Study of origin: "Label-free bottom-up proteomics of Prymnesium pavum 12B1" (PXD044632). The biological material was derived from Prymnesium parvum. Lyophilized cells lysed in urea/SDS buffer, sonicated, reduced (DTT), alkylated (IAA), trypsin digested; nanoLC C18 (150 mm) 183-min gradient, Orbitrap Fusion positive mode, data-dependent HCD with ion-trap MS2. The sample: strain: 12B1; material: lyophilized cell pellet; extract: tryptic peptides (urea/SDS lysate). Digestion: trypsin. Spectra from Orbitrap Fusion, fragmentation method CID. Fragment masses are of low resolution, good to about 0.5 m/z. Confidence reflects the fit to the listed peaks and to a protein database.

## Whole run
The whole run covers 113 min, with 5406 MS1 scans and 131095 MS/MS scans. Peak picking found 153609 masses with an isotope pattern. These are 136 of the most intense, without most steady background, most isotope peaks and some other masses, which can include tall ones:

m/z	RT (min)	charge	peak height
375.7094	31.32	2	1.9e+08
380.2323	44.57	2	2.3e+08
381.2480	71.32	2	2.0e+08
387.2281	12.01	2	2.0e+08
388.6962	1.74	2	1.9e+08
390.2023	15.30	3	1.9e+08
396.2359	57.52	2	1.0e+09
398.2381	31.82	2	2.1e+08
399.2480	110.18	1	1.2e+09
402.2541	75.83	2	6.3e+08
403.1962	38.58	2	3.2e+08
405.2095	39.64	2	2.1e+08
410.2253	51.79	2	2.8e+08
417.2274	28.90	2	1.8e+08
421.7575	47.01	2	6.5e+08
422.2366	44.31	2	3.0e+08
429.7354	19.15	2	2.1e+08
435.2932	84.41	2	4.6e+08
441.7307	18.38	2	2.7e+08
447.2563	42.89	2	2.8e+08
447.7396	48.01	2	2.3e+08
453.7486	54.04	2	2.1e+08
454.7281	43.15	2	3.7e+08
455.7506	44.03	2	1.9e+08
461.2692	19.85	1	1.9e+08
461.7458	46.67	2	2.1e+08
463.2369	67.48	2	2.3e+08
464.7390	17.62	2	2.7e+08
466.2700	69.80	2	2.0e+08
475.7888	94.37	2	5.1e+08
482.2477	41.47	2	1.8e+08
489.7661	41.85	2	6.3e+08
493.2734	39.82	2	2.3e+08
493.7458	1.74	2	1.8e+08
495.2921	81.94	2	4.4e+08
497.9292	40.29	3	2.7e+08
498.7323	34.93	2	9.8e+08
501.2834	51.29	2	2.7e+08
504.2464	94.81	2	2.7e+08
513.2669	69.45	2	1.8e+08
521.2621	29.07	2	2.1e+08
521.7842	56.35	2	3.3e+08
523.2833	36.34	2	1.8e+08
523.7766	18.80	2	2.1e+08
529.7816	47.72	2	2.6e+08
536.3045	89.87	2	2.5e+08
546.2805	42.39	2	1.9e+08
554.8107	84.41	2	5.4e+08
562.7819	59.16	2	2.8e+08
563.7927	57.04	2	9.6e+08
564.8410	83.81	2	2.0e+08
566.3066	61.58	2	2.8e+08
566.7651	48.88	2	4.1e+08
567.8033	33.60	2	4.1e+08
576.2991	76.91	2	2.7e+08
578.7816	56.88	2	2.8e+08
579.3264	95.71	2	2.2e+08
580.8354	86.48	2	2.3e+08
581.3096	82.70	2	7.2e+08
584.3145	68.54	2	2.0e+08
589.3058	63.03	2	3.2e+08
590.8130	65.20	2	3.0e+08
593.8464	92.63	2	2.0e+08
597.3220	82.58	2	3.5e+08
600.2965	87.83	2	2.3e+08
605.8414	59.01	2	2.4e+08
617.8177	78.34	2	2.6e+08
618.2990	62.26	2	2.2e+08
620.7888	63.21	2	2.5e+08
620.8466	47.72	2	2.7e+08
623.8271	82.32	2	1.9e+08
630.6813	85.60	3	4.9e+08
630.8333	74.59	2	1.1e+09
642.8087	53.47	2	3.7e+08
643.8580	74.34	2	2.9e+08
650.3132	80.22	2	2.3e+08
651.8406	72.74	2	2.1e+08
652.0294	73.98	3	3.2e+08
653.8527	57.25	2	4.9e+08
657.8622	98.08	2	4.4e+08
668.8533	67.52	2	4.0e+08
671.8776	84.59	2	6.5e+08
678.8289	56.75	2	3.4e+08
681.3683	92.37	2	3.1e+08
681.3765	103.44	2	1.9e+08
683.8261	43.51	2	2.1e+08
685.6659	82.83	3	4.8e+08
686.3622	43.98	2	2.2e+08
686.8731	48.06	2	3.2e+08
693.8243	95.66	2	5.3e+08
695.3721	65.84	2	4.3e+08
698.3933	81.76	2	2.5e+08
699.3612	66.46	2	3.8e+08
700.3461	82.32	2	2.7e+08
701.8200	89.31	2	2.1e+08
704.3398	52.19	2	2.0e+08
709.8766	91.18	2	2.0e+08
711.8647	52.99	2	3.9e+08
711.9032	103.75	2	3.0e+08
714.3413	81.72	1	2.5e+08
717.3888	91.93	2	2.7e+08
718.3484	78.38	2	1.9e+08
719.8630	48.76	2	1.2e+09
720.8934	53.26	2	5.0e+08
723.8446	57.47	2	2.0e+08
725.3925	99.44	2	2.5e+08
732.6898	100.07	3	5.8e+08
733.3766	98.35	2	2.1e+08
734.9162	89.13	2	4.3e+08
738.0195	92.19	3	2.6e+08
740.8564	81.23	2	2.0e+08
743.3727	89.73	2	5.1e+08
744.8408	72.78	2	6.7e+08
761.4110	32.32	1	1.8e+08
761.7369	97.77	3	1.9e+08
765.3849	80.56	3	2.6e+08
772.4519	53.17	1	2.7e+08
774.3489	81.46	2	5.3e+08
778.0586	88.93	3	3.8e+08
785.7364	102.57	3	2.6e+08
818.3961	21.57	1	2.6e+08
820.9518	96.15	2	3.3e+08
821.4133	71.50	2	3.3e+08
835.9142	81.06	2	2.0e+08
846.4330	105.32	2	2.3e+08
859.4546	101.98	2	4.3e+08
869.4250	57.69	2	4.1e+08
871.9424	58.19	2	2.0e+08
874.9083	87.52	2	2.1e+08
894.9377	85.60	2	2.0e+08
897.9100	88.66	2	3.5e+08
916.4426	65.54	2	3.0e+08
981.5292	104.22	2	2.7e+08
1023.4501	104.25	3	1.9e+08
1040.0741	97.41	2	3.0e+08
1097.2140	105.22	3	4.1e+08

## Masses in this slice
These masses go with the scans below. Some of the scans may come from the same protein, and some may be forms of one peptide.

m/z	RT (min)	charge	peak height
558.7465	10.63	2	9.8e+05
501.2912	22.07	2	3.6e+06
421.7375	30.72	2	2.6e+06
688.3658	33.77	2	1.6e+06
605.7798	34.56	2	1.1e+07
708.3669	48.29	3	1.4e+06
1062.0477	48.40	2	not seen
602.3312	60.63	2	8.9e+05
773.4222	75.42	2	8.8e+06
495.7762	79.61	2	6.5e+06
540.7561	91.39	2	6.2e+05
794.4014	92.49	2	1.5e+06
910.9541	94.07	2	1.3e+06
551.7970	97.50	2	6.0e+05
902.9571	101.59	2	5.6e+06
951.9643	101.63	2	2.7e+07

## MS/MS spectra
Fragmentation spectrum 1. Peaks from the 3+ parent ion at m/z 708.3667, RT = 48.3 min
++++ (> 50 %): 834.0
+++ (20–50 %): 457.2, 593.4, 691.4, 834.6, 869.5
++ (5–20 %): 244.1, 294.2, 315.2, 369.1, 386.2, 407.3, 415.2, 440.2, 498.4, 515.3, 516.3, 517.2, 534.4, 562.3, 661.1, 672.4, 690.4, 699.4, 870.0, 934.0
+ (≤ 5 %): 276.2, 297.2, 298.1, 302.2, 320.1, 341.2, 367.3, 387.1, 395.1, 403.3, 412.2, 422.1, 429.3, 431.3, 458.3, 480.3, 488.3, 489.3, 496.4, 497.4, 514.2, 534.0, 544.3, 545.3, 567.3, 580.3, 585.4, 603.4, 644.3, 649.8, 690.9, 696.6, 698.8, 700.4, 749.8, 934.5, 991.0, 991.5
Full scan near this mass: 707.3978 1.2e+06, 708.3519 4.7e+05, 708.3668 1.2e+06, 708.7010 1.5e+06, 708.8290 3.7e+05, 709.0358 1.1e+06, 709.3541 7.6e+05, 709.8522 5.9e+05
Fragment assignments: 276.2 (y2), 603.4 (y5), 649.8 (y12 2+), 834.0 (y16 2+), 869.5 (y17 2+), 934.0 (y18 2+), 991.0 (y19 2+), 661.1 (y19 3+), 386.2 (b4), 457.2 (b5), 585.4 (y5-H2O), 369.1 (b4-NH3), 440.2 (b5-NH3 or b10-H2O 2+), 387.1 (b4 isotope), 458.3 (b5 isotope)
Rank 1: AANEAPAAEAPSQSKPLLTEK
Match confidence: very strong
Other possibilities: none close
From: Centrosomal protein of 162 kDa (AB1Y20_020749, A0AB34JYA7)

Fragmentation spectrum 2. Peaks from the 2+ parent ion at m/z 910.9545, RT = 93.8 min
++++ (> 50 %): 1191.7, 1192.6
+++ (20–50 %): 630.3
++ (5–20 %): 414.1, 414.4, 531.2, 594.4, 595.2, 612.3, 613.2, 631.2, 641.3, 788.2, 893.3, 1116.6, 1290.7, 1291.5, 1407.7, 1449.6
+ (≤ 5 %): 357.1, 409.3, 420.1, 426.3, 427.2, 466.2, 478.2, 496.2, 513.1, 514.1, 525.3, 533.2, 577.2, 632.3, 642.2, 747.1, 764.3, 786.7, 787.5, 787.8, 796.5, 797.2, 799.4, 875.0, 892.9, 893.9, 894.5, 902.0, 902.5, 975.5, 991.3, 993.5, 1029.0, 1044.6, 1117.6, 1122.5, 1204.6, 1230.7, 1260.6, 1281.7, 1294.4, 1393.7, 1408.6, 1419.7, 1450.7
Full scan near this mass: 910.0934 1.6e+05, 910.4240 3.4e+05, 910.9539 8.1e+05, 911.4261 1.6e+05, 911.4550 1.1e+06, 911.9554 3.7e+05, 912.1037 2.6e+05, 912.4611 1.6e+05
Fragment assignments: 414.4 (y4), 993.5 (y9), 1191.7 (y11), 1290.7 (y12), 1419.7 (y13), 531.2 (b5), 630.3 (b6), 1407.7 (b13), 975.5 (y9-H2O), 514.1 (b5-NH3), 612.3 (b6-H2O), 902.0 (parent-H2O 2+), 631.2 (b6 isotope), 1192.6 (y11 isotope), 1291.5 (y12 isotope), 1408.6 (b13 isotope)
Rank 1: SSVQEVPTGDFM[+15.9949]LPLGK
Match confidence: strong
Other possibilities: none close
From: 3-methyl-2-oxobutanoate dehydrogenase (2-methylpropanoyl-transferring) (AB1Y20_023731, A0AB34JGP8)

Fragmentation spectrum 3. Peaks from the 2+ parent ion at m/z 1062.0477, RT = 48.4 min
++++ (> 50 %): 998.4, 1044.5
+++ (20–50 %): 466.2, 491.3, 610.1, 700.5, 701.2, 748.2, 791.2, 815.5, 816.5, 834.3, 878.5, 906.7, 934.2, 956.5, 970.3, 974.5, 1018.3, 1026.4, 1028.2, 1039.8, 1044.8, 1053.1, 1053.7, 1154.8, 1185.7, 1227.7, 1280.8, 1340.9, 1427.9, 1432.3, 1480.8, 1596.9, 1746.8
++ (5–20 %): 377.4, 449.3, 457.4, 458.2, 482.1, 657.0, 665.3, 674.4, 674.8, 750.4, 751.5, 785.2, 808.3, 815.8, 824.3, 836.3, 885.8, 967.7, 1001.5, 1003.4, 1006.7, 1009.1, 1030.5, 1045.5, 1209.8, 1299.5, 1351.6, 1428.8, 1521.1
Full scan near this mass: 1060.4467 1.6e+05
The same neutral mass as scan 1, in a different charge state and at about the same time. The peaks in common include that scan's b5, y16 2+ and y18 2+.
Fragment assignments: 377.4 (y3), 700.5 (y6), 1227.7 (y11), 1427.9 (y13), 834.3 (y16 2+), 934.2 (y18 2+), 457.4 (b5), 1746.8 (b18), 1209.8 (y11-H2O), 1280.8 (y12-H2O), 1480.8 (y14-H2O), 808.3 (b9-NH3), 878.5 (b10-H2O), 1053.1 (parent-H2O 2+), 1428.8 (y13 isotope)
Rank 1: AANEAPAAEAPSQSKPLLTEK
Match confidence: very strong
Other possibilities: none close
From: Centrosomal protein of 162 kDa (AB1Y20_020749, A0AB34JYA7)

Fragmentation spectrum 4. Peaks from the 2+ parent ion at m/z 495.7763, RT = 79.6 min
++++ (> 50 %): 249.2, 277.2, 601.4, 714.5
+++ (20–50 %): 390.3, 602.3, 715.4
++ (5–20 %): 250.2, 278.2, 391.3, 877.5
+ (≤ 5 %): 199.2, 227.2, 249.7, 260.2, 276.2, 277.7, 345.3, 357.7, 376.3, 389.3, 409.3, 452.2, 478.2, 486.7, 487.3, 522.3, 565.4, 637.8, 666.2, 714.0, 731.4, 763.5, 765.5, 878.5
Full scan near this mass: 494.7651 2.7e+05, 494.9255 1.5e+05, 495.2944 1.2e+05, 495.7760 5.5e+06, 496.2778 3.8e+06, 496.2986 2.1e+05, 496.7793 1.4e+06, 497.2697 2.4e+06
Fragment assignments: 260.2 (y2), 389.3 (y3), 601.4 (y5), 714.5 (y6), 357.7 (y6 2+), 877.5 (y7), 277.2 (b2), 390.3 (b3), 731.4 (b6), 249.2 (a2), 391.3 (b3 isotope), 715.4 (y6 isotope), 878.5 (y7 isotope)
Rank 1: LYLPDELK
Match confidence: very strong
Other possibilities: none close
From: 3-methyl-2-oxobutanoate dehydrogenase (2-methylpropanoyl-transferring) (AB1Y20_023731, A0AB34JGP8)

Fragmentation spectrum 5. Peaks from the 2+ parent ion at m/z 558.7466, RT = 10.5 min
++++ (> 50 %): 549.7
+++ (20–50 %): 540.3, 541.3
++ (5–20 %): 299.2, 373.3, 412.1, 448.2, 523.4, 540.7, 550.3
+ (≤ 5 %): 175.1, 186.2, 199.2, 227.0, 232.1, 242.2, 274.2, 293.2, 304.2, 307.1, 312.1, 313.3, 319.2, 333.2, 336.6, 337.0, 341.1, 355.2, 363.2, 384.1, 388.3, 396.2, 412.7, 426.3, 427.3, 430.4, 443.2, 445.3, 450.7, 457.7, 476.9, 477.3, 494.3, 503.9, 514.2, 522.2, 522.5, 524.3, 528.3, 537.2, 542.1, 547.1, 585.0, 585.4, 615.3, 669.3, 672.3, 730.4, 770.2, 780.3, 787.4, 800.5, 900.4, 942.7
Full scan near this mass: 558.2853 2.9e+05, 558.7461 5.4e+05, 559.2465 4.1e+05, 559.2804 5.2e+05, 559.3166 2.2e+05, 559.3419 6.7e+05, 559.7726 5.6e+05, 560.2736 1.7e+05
Fragment assignments: 175.1 (y1), 319.2 (y3), 448.2 (y4), 672.3 (y6), 336.6 (y6 2+), 787.4 (y7), 450.7 (y8 2+), 494.3 (y9 2+), 445.3 (b4), 443.2 (b8 2+), 430.4 (y4-H2O), 514.2 (b5-H2O), 780.3 (b7-H2O), 549.7 (parent-H2O 2+)
Rank 1: ESLDSHESGR
Match confidence: very strong
Other possibilities: none close
From: Centrosomal protein of 162 kDa (AB1Y20_020749, A0AB34JYA7)

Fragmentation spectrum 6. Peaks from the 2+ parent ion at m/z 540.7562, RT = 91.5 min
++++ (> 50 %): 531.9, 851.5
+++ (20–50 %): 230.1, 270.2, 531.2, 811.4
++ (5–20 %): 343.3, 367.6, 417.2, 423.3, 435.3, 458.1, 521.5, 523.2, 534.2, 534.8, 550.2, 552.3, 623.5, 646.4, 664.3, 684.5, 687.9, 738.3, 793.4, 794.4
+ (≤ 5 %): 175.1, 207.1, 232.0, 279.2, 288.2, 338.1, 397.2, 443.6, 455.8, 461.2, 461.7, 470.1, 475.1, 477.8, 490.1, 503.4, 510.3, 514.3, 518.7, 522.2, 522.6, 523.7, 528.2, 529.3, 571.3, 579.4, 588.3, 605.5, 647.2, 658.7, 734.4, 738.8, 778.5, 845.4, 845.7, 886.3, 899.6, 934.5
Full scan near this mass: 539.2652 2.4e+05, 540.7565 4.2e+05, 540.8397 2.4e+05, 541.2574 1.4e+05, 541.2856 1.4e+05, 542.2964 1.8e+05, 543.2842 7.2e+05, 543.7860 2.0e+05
Fragment assignments: -
Rank 1: not identified

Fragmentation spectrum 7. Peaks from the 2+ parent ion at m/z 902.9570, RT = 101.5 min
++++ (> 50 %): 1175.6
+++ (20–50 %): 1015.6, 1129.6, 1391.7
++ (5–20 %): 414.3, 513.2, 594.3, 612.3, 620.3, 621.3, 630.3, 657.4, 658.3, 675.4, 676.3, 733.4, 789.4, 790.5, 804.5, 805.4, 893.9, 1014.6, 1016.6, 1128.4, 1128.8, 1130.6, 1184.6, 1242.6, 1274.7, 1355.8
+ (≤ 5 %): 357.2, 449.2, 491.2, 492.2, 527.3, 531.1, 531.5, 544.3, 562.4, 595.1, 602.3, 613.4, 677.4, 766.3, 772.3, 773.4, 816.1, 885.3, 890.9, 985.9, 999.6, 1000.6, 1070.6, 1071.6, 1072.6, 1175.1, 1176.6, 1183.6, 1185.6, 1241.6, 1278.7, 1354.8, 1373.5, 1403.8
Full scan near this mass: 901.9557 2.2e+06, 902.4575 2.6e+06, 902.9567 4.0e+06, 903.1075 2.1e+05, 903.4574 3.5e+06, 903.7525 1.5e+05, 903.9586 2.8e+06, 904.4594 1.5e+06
Against scan 2, this peptide measures about 16.00 Da lighter. Shared peaks include scan 2's b6 and y4. Shifted by that mass: that scan's b13 to 1391.7, y11 to 1175.6, y12 to 1274.7, y13 to 1403.8.
Fragment assignments: 414.3 (y4), 527.3 (y5), 805.4 (y7), 1175.6 (y11), 1274.7 (y12), 1403.8 (y13), 630.3 (b6), 885.3 (b9), 1000.6 (b10), 1278.7 (b12), 1391.7 (b13), 513.2 (b5-H2O), 612.3 (b6-H2O), 1129.6 (b11-H2O), 602.3 (a6), 1130.6 (b11-H2O isotope), 1176.6 (y11 isotope)
Rank 1: SSVQEVPTGDFMLPLGK
Match confidence: very strong
Other possibilities: none close
From: 3-methyl-2-oxobutanoate dehydrogenase (2-methylpropanoyl-transferring) (AB1Y20_023731, A0AB34JGP8)

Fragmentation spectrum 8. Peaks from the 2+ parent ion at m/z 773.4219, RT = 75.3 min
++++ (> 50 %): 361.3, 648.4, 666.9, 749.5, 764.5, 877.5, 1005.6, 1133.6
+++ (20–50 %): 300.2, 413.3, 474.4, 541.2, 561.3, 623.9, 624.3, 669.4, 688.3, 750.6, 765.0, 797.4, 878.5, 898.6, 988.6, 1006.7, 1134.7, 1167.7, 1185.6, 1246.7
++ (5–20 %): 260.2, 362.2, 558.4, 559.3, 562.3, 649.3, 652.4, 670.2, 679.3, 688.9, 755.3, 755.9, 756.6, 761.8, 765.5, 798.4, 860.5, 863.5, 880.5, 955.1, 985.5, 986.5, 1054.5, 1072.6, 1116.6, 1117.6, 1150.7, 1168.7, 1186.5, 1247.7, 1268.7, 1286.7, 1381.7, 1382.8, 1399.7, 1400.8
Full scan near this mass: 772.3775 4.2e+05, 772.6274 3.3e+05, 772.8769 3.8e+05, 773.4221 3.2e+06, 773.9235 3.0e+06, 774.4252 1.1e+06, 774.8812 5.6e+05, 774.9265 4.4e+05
Fragment assignments: 260.2 (y2), 361.3 (y3), 474.4 (y4), 561.3 (y5), 648.4 (y6), 749.5 (y7), 877.5 (y8), 1005.6 (y9), 1133.6 (y10), 1246.7 (y11), 623.9 (y11 2+), 688.3 (y12 2+), 300.2 (b3), 413.3 (b4), 541.2 (b5), 669.4 (b6), 797.4 (b7), 898.6 (b8), 985.5 (b9), 1072.6 (b10), 1185.6 (b11), 1286.7 (b12), 1399.7 (b13), 860.5 (y8-NH3), 1116.6 (y10-NH3), 652.4 (b6-NH3), 880.5 (b8-H2O), 1054.5 (b10-H2O), 1167.7 (b11-H2O), 1268.7 (b12-H2O), 1381.7 (b13-H2O), 764.5 (parent-H2O 2+), 362.2 (y3 isotope), 562.3 (y5 isotope), 649.3 (y6 isotope), 670.2 (b6 isotope), 750.6 (y7 isotope), 798.4 (b7 isotope), 878.5 (y8 isotope), 986.5 (b9 isotope), 1006.7 (y9 isotope), 1117.6 (y10-NH3 isotope), 1134.7 (y10 isotope), 1168.7 (b11-H2O isotope), 1186.5 (b11 isotope), 1247.7 (y11 isotope), 1382.8 (b13-H2O isotope), 1400.8 (b13 isotope)
Rank 1: GLELQQQTSSLTIK
Match confidence: very strong
Other possibilities: none close
From: Centrosomal protein of 162 kDa (AB1Y20_020749, A0AB34JYA7)

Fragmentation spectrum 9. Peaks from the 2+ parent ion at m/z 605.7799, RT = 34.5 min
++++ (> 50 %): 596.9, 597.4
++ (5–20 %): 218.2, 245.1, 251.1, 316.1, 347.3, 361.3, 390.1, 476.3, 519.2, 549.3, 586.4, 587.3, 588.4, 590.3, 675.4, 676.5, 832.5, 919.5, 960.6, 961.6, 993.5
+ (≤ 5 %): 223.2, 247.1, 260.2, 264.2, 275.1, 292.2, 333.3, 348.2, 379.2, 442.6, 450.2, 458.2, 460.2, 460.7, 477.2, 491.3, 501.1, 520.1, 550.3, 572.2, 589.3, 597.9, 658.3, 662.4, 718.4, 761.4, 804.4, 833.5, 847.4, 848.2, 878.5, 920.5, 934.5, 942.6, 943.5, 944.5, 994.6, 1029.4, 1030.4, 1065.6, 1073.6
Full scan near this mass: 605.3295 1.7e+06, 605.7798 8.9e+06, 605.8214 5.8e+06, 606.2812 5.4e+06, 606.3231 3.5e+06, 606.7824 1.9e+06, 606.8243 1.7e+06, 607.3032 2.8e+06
Fragment assignments: 347.3 (y3), 476.3 (y4), 675.4 (y6), 804.4 (y7), 919.5 (y8), 586.4 (y5-H2O), 587.3 (y5-NH3), 275.1 (b2-NH3), 390.1 (b3-NH3), 519.2 (b4-NH3), 590.3 (b5-NH3), 718.4 (b6-NH3), 847.4 (b7-NH3), 264.2 (a2), 379.2 (a3), 596.9 (parent-H2O 2+), 477.2 (y4 isotope), 520.1 (b4-NH3 isotope), 676.5 (y6 isotope), 848.2 (b7-NH3 isotope), 920.5 (y8 isotope)
Rank 1: QYDEAQESLK
Match confidence: very strong
Other possibilities: none close
From: Centrosomal protein of 162 kDa (AB1Y20_020749, A0AB34JYA7)

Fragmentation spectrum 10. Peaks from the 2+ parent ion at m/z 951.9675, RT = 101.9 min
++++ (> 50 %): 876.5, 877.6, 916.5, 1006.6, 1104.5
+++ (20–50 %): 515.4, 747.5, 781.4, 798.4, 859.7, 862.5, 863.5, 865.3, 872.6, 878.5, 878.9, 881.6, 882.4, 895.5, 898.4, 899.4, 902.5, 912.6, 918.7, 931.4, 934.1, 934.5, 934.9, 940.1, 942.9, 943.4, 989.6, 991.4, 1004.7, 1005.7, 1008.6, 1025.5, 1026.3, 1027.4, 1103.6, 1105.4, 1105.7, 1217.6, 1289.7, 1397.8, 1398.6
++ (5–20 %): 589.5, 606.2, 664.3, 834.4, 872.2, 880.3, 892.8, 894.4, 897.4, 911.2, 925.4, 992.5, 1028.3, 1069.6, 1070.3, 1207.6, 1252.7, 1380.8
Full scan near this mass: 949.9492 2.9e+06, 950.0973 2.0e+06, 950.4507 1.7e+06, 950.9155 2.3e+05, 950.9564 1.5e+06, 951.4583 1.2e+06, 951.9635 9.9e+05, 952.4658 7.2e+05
Fragment assignments: 589.5 (y5), 747.5 (y7), 862.5 (y8), 991.4 (y9), 1104.5 (y10), 1217.6 (y11), 912.6 (b9), 781.4 (b8-H2O), 894.4 (b9-H2O), 942.9 (parent-H2O 2+), 863.5 (y8 isotope), 992.5 (y9 isotope), 1105.4 (y10 isotope)
Rank 1: EANGNEALLEDASTSLLR
Match confidence: strong
Other possibilities: none close
From: Armadillo repeat-containing protein 8 (AB1Y20_017624, A0AB34JKS0)

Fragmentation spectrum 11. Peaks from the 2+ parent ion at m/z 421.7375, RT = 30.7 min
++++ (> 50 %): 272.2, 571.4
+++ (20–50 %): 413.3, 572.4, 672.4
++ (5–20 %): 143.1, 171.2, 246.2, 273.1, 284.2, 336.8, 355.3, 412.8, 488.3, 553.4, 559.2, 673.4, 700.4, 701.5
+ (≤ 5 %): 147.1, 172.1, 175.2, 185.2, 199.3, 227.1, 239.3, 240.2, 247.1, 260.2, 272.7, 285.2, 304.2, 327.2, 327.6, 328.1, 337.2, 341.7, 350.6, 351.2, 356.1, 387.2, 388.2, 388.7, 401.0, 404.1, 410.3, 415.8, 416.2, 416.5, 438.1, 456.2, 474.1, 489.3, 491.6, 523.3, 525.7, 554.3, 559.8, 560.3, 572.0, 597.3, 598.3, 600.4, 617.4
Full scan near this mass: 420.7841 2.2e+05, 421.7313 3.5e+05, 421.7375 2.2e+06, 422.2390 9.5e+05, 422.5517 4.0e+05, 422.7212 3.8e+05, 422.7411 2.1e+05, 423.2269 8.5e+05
Fragment assignments: 175.2 (y1), 272.2 (y2), 387.2 (y3), 488.3 (y4), 559.2 (y5), 672.4 (y6), 336.8 (y6 2+), 171.2 (b2), 284.2 (b3), 355.3 (b4), 456.2 (b5), 571.4 (b6), 337.2 (b4-H2O), 553.4 (b6-H2O), 143.1 (a2), 412.8 (parent-H2O 2+), 356.1 (b4 isotope), 388.2 (y3 isotope), 489.3 (y4 isotope), 554.3 (b6-H2O isotope), 673.4 (y6 isotope)
Rank 1: VALATDPR
Match confidence: very strong
Other possibilities: none close
From: 3-methyl-2-oxobutanoate dehydrogenase (2-methylpropanoyl-transferring) (AB1Y20_023731, A0AB34JGP8)

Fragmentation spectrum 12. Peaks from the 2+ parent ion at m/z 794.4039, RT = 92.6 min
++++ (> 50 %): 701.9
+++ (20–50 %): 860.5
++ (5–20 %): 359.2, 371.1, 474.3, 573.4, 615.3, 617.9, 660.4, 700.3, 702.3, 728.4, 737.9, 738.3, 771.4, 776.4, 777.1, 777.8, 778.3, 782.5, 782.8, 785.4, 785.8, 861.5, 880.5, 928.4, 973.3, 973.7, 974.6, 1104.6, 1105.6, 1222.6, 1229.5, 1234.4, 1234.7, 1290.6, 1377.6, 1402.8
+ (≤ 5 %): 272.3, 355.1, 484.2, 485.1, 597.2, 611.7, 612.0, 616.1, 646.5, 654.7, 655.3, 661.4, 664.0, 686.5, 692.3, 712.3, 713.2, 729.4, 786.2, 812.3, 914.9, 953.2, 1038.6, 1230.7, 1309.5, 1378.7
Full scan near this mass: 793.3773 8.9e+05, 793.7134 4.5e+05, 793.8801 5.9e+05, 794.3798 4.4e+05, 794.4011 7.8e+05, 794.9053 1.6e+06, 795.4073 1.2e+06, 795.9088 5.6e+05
Fragment assignments: 359.2 (y3), 474.3 (y4), 573.4 (y5), 660.4 (y6), 860.5 (y8), 973.7 (y9), 1104.6 (y10), 1290.6 (y12), 1377.6 (y13), 737.9 (y14 2+), 355.1 (b4), 484.2 (b5), 615.3 (b6), 728.4 (b7), 928.4 (b9), 1229.5 (b12), 597.2 (b6-H2O), 771.4 (y7-H2O or a8), 785.4 (parent-H2O 2+), 616.1 (b6 isotope), 661.4 (y6 isotope), 729.4 (b7 isotope), 861.5 (y8 isotope), 974.6 (y9 isotope), 1105.6 (y10 isotope), 1230.7 (b12 isotope), 1378.7 (y13 isotope)
Rank 1: LPSGEMIAESVDIAR
Match confidence: very strong
Other possibilities: none close
From: Glutathione transferase (AB1Y20_002712, A0AB34J9Y0)

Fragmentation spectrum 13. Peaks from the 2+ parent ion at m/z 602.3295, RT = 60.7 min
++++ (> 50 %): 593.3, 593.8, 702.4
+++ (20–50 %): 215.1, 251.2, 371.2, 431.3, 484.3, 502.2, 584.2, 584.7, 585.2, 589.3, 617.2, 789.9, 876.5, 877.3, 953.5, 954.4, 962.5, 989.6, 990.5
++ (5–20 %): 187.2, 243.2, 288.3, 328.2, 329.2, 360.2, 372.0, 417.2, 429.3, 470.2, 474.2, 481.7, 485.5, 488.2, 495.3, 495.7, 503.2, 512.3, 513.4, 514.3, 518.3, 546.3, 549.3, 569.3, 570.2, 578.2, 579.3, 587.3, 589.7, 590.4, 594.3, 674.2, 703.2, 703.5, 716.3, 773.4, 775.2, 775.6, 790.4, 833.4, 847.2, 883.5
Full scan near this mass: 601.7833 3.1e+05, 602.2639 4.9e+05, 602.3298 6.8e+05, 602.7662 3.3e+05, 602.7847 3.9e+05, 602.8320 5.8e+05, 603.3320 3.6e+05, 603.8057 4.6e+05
Fragment assignments: 288.3 (y2), 417.2 (y3), 546.3 (y4), 674.2 (y5), 775.6 (y6), 876.5 (y7), 989.6 (y8), 495.3 (y8 2+), 215.1 (b2), 328.2 (b3), 429.3 (b4), 512.3 (b5-H2O), 513.4 (b5-NH3), 187.2 (a2), 593.8 (parent-H2O 2+), 877.3 (y7 isotope), 990.5 (y8 isotope)
Rank 1: TLLTTQEELR
Match confidence: very strong
Other possibilities: none close
From: Sidoreflexin (AB1Y20_005990, A0AB34J1D6)

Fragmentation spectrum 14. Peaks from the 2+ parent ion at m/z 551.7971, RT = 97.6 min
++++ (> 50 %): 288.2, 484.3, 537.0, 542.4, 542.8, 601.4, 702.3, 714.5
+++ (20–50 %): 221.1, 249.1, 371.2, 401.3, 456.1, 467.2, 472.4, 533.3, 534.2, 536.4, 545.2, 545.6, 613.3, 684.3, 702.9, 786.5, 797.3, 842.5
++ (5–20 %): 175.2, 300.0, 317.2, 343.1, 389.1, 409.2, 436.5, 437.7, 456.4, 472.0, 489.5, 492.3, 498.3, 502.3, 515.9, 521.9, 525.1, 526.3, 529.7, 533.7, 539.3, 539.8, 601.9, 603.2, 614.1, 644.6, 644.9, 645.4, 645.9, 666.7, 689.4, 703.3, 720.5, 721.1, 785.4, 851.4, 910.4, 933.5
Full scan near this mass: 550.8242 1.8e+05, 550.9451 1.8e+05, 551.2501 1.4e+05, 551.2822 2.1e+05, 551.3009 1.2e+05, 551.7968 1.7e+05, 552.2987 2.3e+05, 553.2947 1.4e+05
Fragment assignments: 175.2 (y1), 288.2 (y2), 401.3 (y3), 472.4 (y4), 601.4 (y5), 714.5 (y6), 785.4 (y7), 842.5 (y8), 389.1 (b4), 502.3 (b5), 702.3 (b7), 371.2 (b4-H2O), 484.3 (b5-H2O), 613.3 (b6-H2O), 684.3 (b7-H2O), 910.4 (b9-H2O), 542.8 (parent-H2O 2+), 614.1 (b6-H2O isotope)
Rank 1: EMGAIEALLR
Match confidence: very strong
Other possibilities: none close
From: Armadillo repeat-containing protein 8 (AB1Y20_017624, A0AB34JKS0)

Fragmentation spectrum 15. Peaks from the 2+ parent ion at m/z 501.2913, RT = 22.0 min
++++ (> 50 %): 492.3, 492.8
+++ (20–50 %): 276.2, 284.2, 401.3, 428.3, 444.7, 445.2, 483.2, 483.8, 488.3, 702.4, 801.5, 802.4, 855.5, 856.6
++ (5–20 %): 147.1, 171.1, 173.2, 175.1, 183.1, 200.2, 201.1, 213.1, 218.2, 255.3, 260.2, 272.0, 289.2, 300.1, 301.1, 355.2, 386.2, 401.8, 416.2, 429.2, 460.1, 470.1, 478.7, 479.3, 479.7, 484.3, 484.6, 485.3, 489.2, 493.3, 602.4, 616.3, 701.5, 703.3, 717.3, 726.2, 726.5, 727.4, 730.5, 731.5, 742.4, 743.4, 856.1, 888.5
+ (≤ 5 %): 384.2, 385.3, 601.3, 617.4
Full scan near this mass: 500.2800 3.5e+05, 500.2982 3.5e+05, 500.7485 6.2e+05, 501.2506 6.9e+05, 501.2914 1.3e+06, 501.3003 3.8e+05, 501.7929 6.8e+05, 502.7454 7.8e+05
Fragment assignments: 147.1 (y1), 260.2 (y2), 488.3 (y4), 616.3 (y5), 730.5 (y6), 801.5 (y7), 401.3 (y7 2+), 888.5 (y8), 444.7 (y8 2+), 201.1 (b2), 386.2 (b4), 742.4 (b7), 855.5 (b8), 428.3 (b8 2+), 183.1 (b2-H2O), 173.2 (a2), 492.8 (parent-H2O 2+), 489.2 (y4 isotope), 617.4 (y5 isotope), 743.4 (b7 isotope), 802.4 (y7 isotope)
Rank 1: LSANKPMIK
Match confidence: very strong
Other possibilities: none close
From: Centrosomal protein of 162 kDa (AB1Y20_020749, A0AB34JYA7)

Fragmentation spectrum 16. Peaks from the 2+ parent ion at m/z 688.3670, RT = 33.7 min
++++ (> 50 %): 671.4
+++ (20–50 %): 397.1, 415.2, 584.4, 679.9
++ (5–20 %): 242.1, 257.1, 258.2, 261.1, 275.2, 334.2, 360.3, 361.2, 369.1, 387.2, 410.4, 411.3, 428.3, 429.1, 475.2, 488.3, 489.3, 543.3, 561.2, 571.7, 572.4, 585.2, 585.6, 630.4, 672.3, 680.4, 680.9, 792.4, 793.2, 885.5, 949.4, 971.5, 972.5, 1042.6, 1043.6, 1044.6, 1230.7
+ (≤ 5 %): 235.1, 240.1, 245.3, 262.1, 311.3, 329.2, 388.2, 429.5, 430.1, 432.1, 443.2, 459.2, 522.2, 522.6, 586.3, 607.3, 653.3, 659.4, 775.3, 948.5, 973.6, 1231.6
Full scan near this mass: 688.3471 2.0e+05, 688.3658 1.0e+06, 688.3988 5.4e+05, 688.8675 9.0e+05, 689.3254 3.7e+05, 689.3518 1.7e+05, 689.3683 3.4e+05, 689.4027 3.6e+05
Fragment assignments: 428.3 (y4), 584.4 (y5), 971.5 (y9), 1042.6 (y10), 235.1 (b2), 334.2 (b3), 792.4 (b8), 948.5 (b9), 410.4 (y4-H2O), 411.3 (y4-NH3), 387.2 (b4-H2O), 659.4 (b7-H2O), 775.3 (b8-NH3), 388.2 (b4-H2O isotope)
Rank 1: YAVASNADRPLAK
Match confidence: very strong
Other possibilities: none close
From: NADP-dependent oxidoreductase domain-containing protein (AB1Y20_006665, A0AB34J1F0)

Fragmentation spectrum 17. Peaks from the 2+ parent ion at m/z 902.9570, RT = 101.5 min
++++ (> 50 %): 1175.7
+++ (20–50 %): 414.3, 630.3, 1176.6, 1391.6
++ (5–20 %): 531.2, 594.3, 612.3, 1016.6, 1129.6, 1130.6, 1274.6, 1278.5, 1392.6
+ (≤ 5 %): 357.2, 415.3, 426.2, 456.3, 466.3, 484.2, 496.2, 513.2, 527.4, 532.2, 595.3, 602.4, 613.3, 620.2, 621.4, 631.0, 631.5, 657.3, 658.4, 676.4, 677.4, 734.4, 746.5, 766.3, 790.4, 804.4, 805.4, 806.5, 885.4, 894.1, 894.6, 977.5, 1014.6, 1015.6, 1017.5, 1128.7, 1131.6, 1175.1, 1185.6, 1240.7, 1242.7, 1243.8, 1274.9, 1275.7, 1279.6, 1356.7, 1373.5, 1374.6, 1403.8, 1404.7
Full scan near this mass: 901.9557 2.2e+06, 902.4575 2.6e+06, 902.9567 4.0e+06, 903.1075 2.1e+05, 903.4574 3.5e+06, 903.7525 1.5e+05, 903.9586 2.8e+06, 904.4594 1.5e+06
Same precursor as scan 7 and at about the same time. Recurring here: scan 7's b9, b12, b13, y4, y5, y7, y11 and y13.
Fragment assignments: 414.3 (y4), 527.4 (y5), 658.4 (y6), 805.4 (y7), 977.5 (y9), 1175.7 (y11), 1403.8 (y13), 531.2 (b5), 630.3 (b6), 885.4 (b9), 1278.5 (b12), 1391.6 (b13), 513.2 (b5-H2O), 612.3 (b6-H2O), 1129.6 (b11-H2O), 1130.6 (b11-NH3), 602.4 (a6), 894.1 (parent-H2O 2+), 415.3 (y4 isotope), 532.2 (b5 isotope), 806.5 (y7 isotope), 1131.6 (b11-NH3 isotope), 1176.6 (y11 isotope), 1279.6 (b12 isotope), 1392.6 (b13 isotope), 1404.7 (y13 isotope)
Rank 1: SSVQEVPTGDFMLPLGK
Match confidence: very strong
Other possibilities: none close
From: 3-methyl-2-oxobutanoate dehydrogenase (2-methylpropanoyl-transferring) (AB1Y20_023731, A0AB34JGP8)

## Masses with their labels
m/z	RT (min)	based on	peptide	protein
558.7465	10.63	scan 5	ESLDSHESGR	Centrosomal protein of 162 kDa (A0AB34JYA7)
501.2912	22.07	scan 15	LSANKPMIK	Centrosomal protein of 162 kDa (A0AB34JYA7)
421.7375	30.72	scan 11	VALATDPR	3-methyl-2-oxobutanoate dehydrogenase (2-methylpropanoyl-transferring) (A0AB34JGP8)
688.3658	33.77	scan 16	YAVASNADRPLAK	NADP-dependent oxidoreductase domain-containing protein (A0AB34J1F0)
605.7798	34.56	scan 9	QYDEAQESLK	Centrosomal protein of 162 kDa (A0AB34JYA7)
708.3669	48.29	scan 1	AANEAPAAEAPSQSKPLLTEK	Centrosomal protein of 162 kDa (A0AB34JYA7)
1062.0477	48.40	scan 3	AANEAPAAEAPSQSKPLLTEK	Centrosomal protein of 162 kDa (A0AB34JYA7)
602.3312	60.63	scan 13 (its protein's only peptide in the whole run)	TLLTTQEELR	Sidoreflexin (A0AB34J1D6) (rests on one peptide)
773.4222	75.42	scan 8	GLELQQQTSSLTIK	Centrosomal protein of 162 kDa (A0AB34JYA7)
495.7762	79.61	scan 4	LYLPDELK	3-methyl-2-oxobutanoate dehydrogenase (2-methylpropanoyl-transferring) (A0AB34JGP8)
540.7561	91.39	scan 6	no label	-
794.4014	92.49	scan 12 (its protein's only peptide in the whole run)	LPSGEMIAESVDIAR	Glutathione transferase (A0AB34J9Y0) (rests on one peptide)
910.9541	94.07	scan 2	SSVQEVPTGDFM[+15.9949]LPLGK	3-methyl-2-oxobutanoate dehydrogenase (2-methylpropanoyl-transferring) (A0AB34JGP8)
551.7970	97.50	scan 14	EMGAIEALLR	Armadillo repeat-containing protein 8 (A0AB34JKS0)
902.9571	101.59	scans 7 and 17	SSVQEVPTGDFMLPLGK	3-methyl-2-oxobutanoate dehydrogenase (2-methylpropanoyl-transferring) (A0AB34JGP8)
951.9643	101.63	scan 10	EANGNEALLEDASTSLLR	Armadillo repeat-containing protein 8 (A0AB34JKS0)

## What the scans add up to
- Scans 1, 3, 5, 8, 9 and 15: 5 peptides of Centrosomal protein of 162 kDa (AB1Y20_020749, A0AB34JYA7). These scans cover residues 8-28, 64-73, 143-156 and 168-186 of its 799 residues.
- Scans 2, 4, 7, 11 and 17: 3 peptides of 3-methyl-2-oxobutanoate dehydrogenase (2-methylpropanoyl-transferring) (AB1Y20_023731, A0AB34JGP8). These scans cover residues 41-48, 204-220 and 331-338 of its 349 residues.
- Scans 10 and 14: 2 peptides of Armadillo repeat-containing protein 8 (AB1Y20_017624, A0AB34JKS0). These scans cover residues 170-187 and 367-376 of its 1069 residues.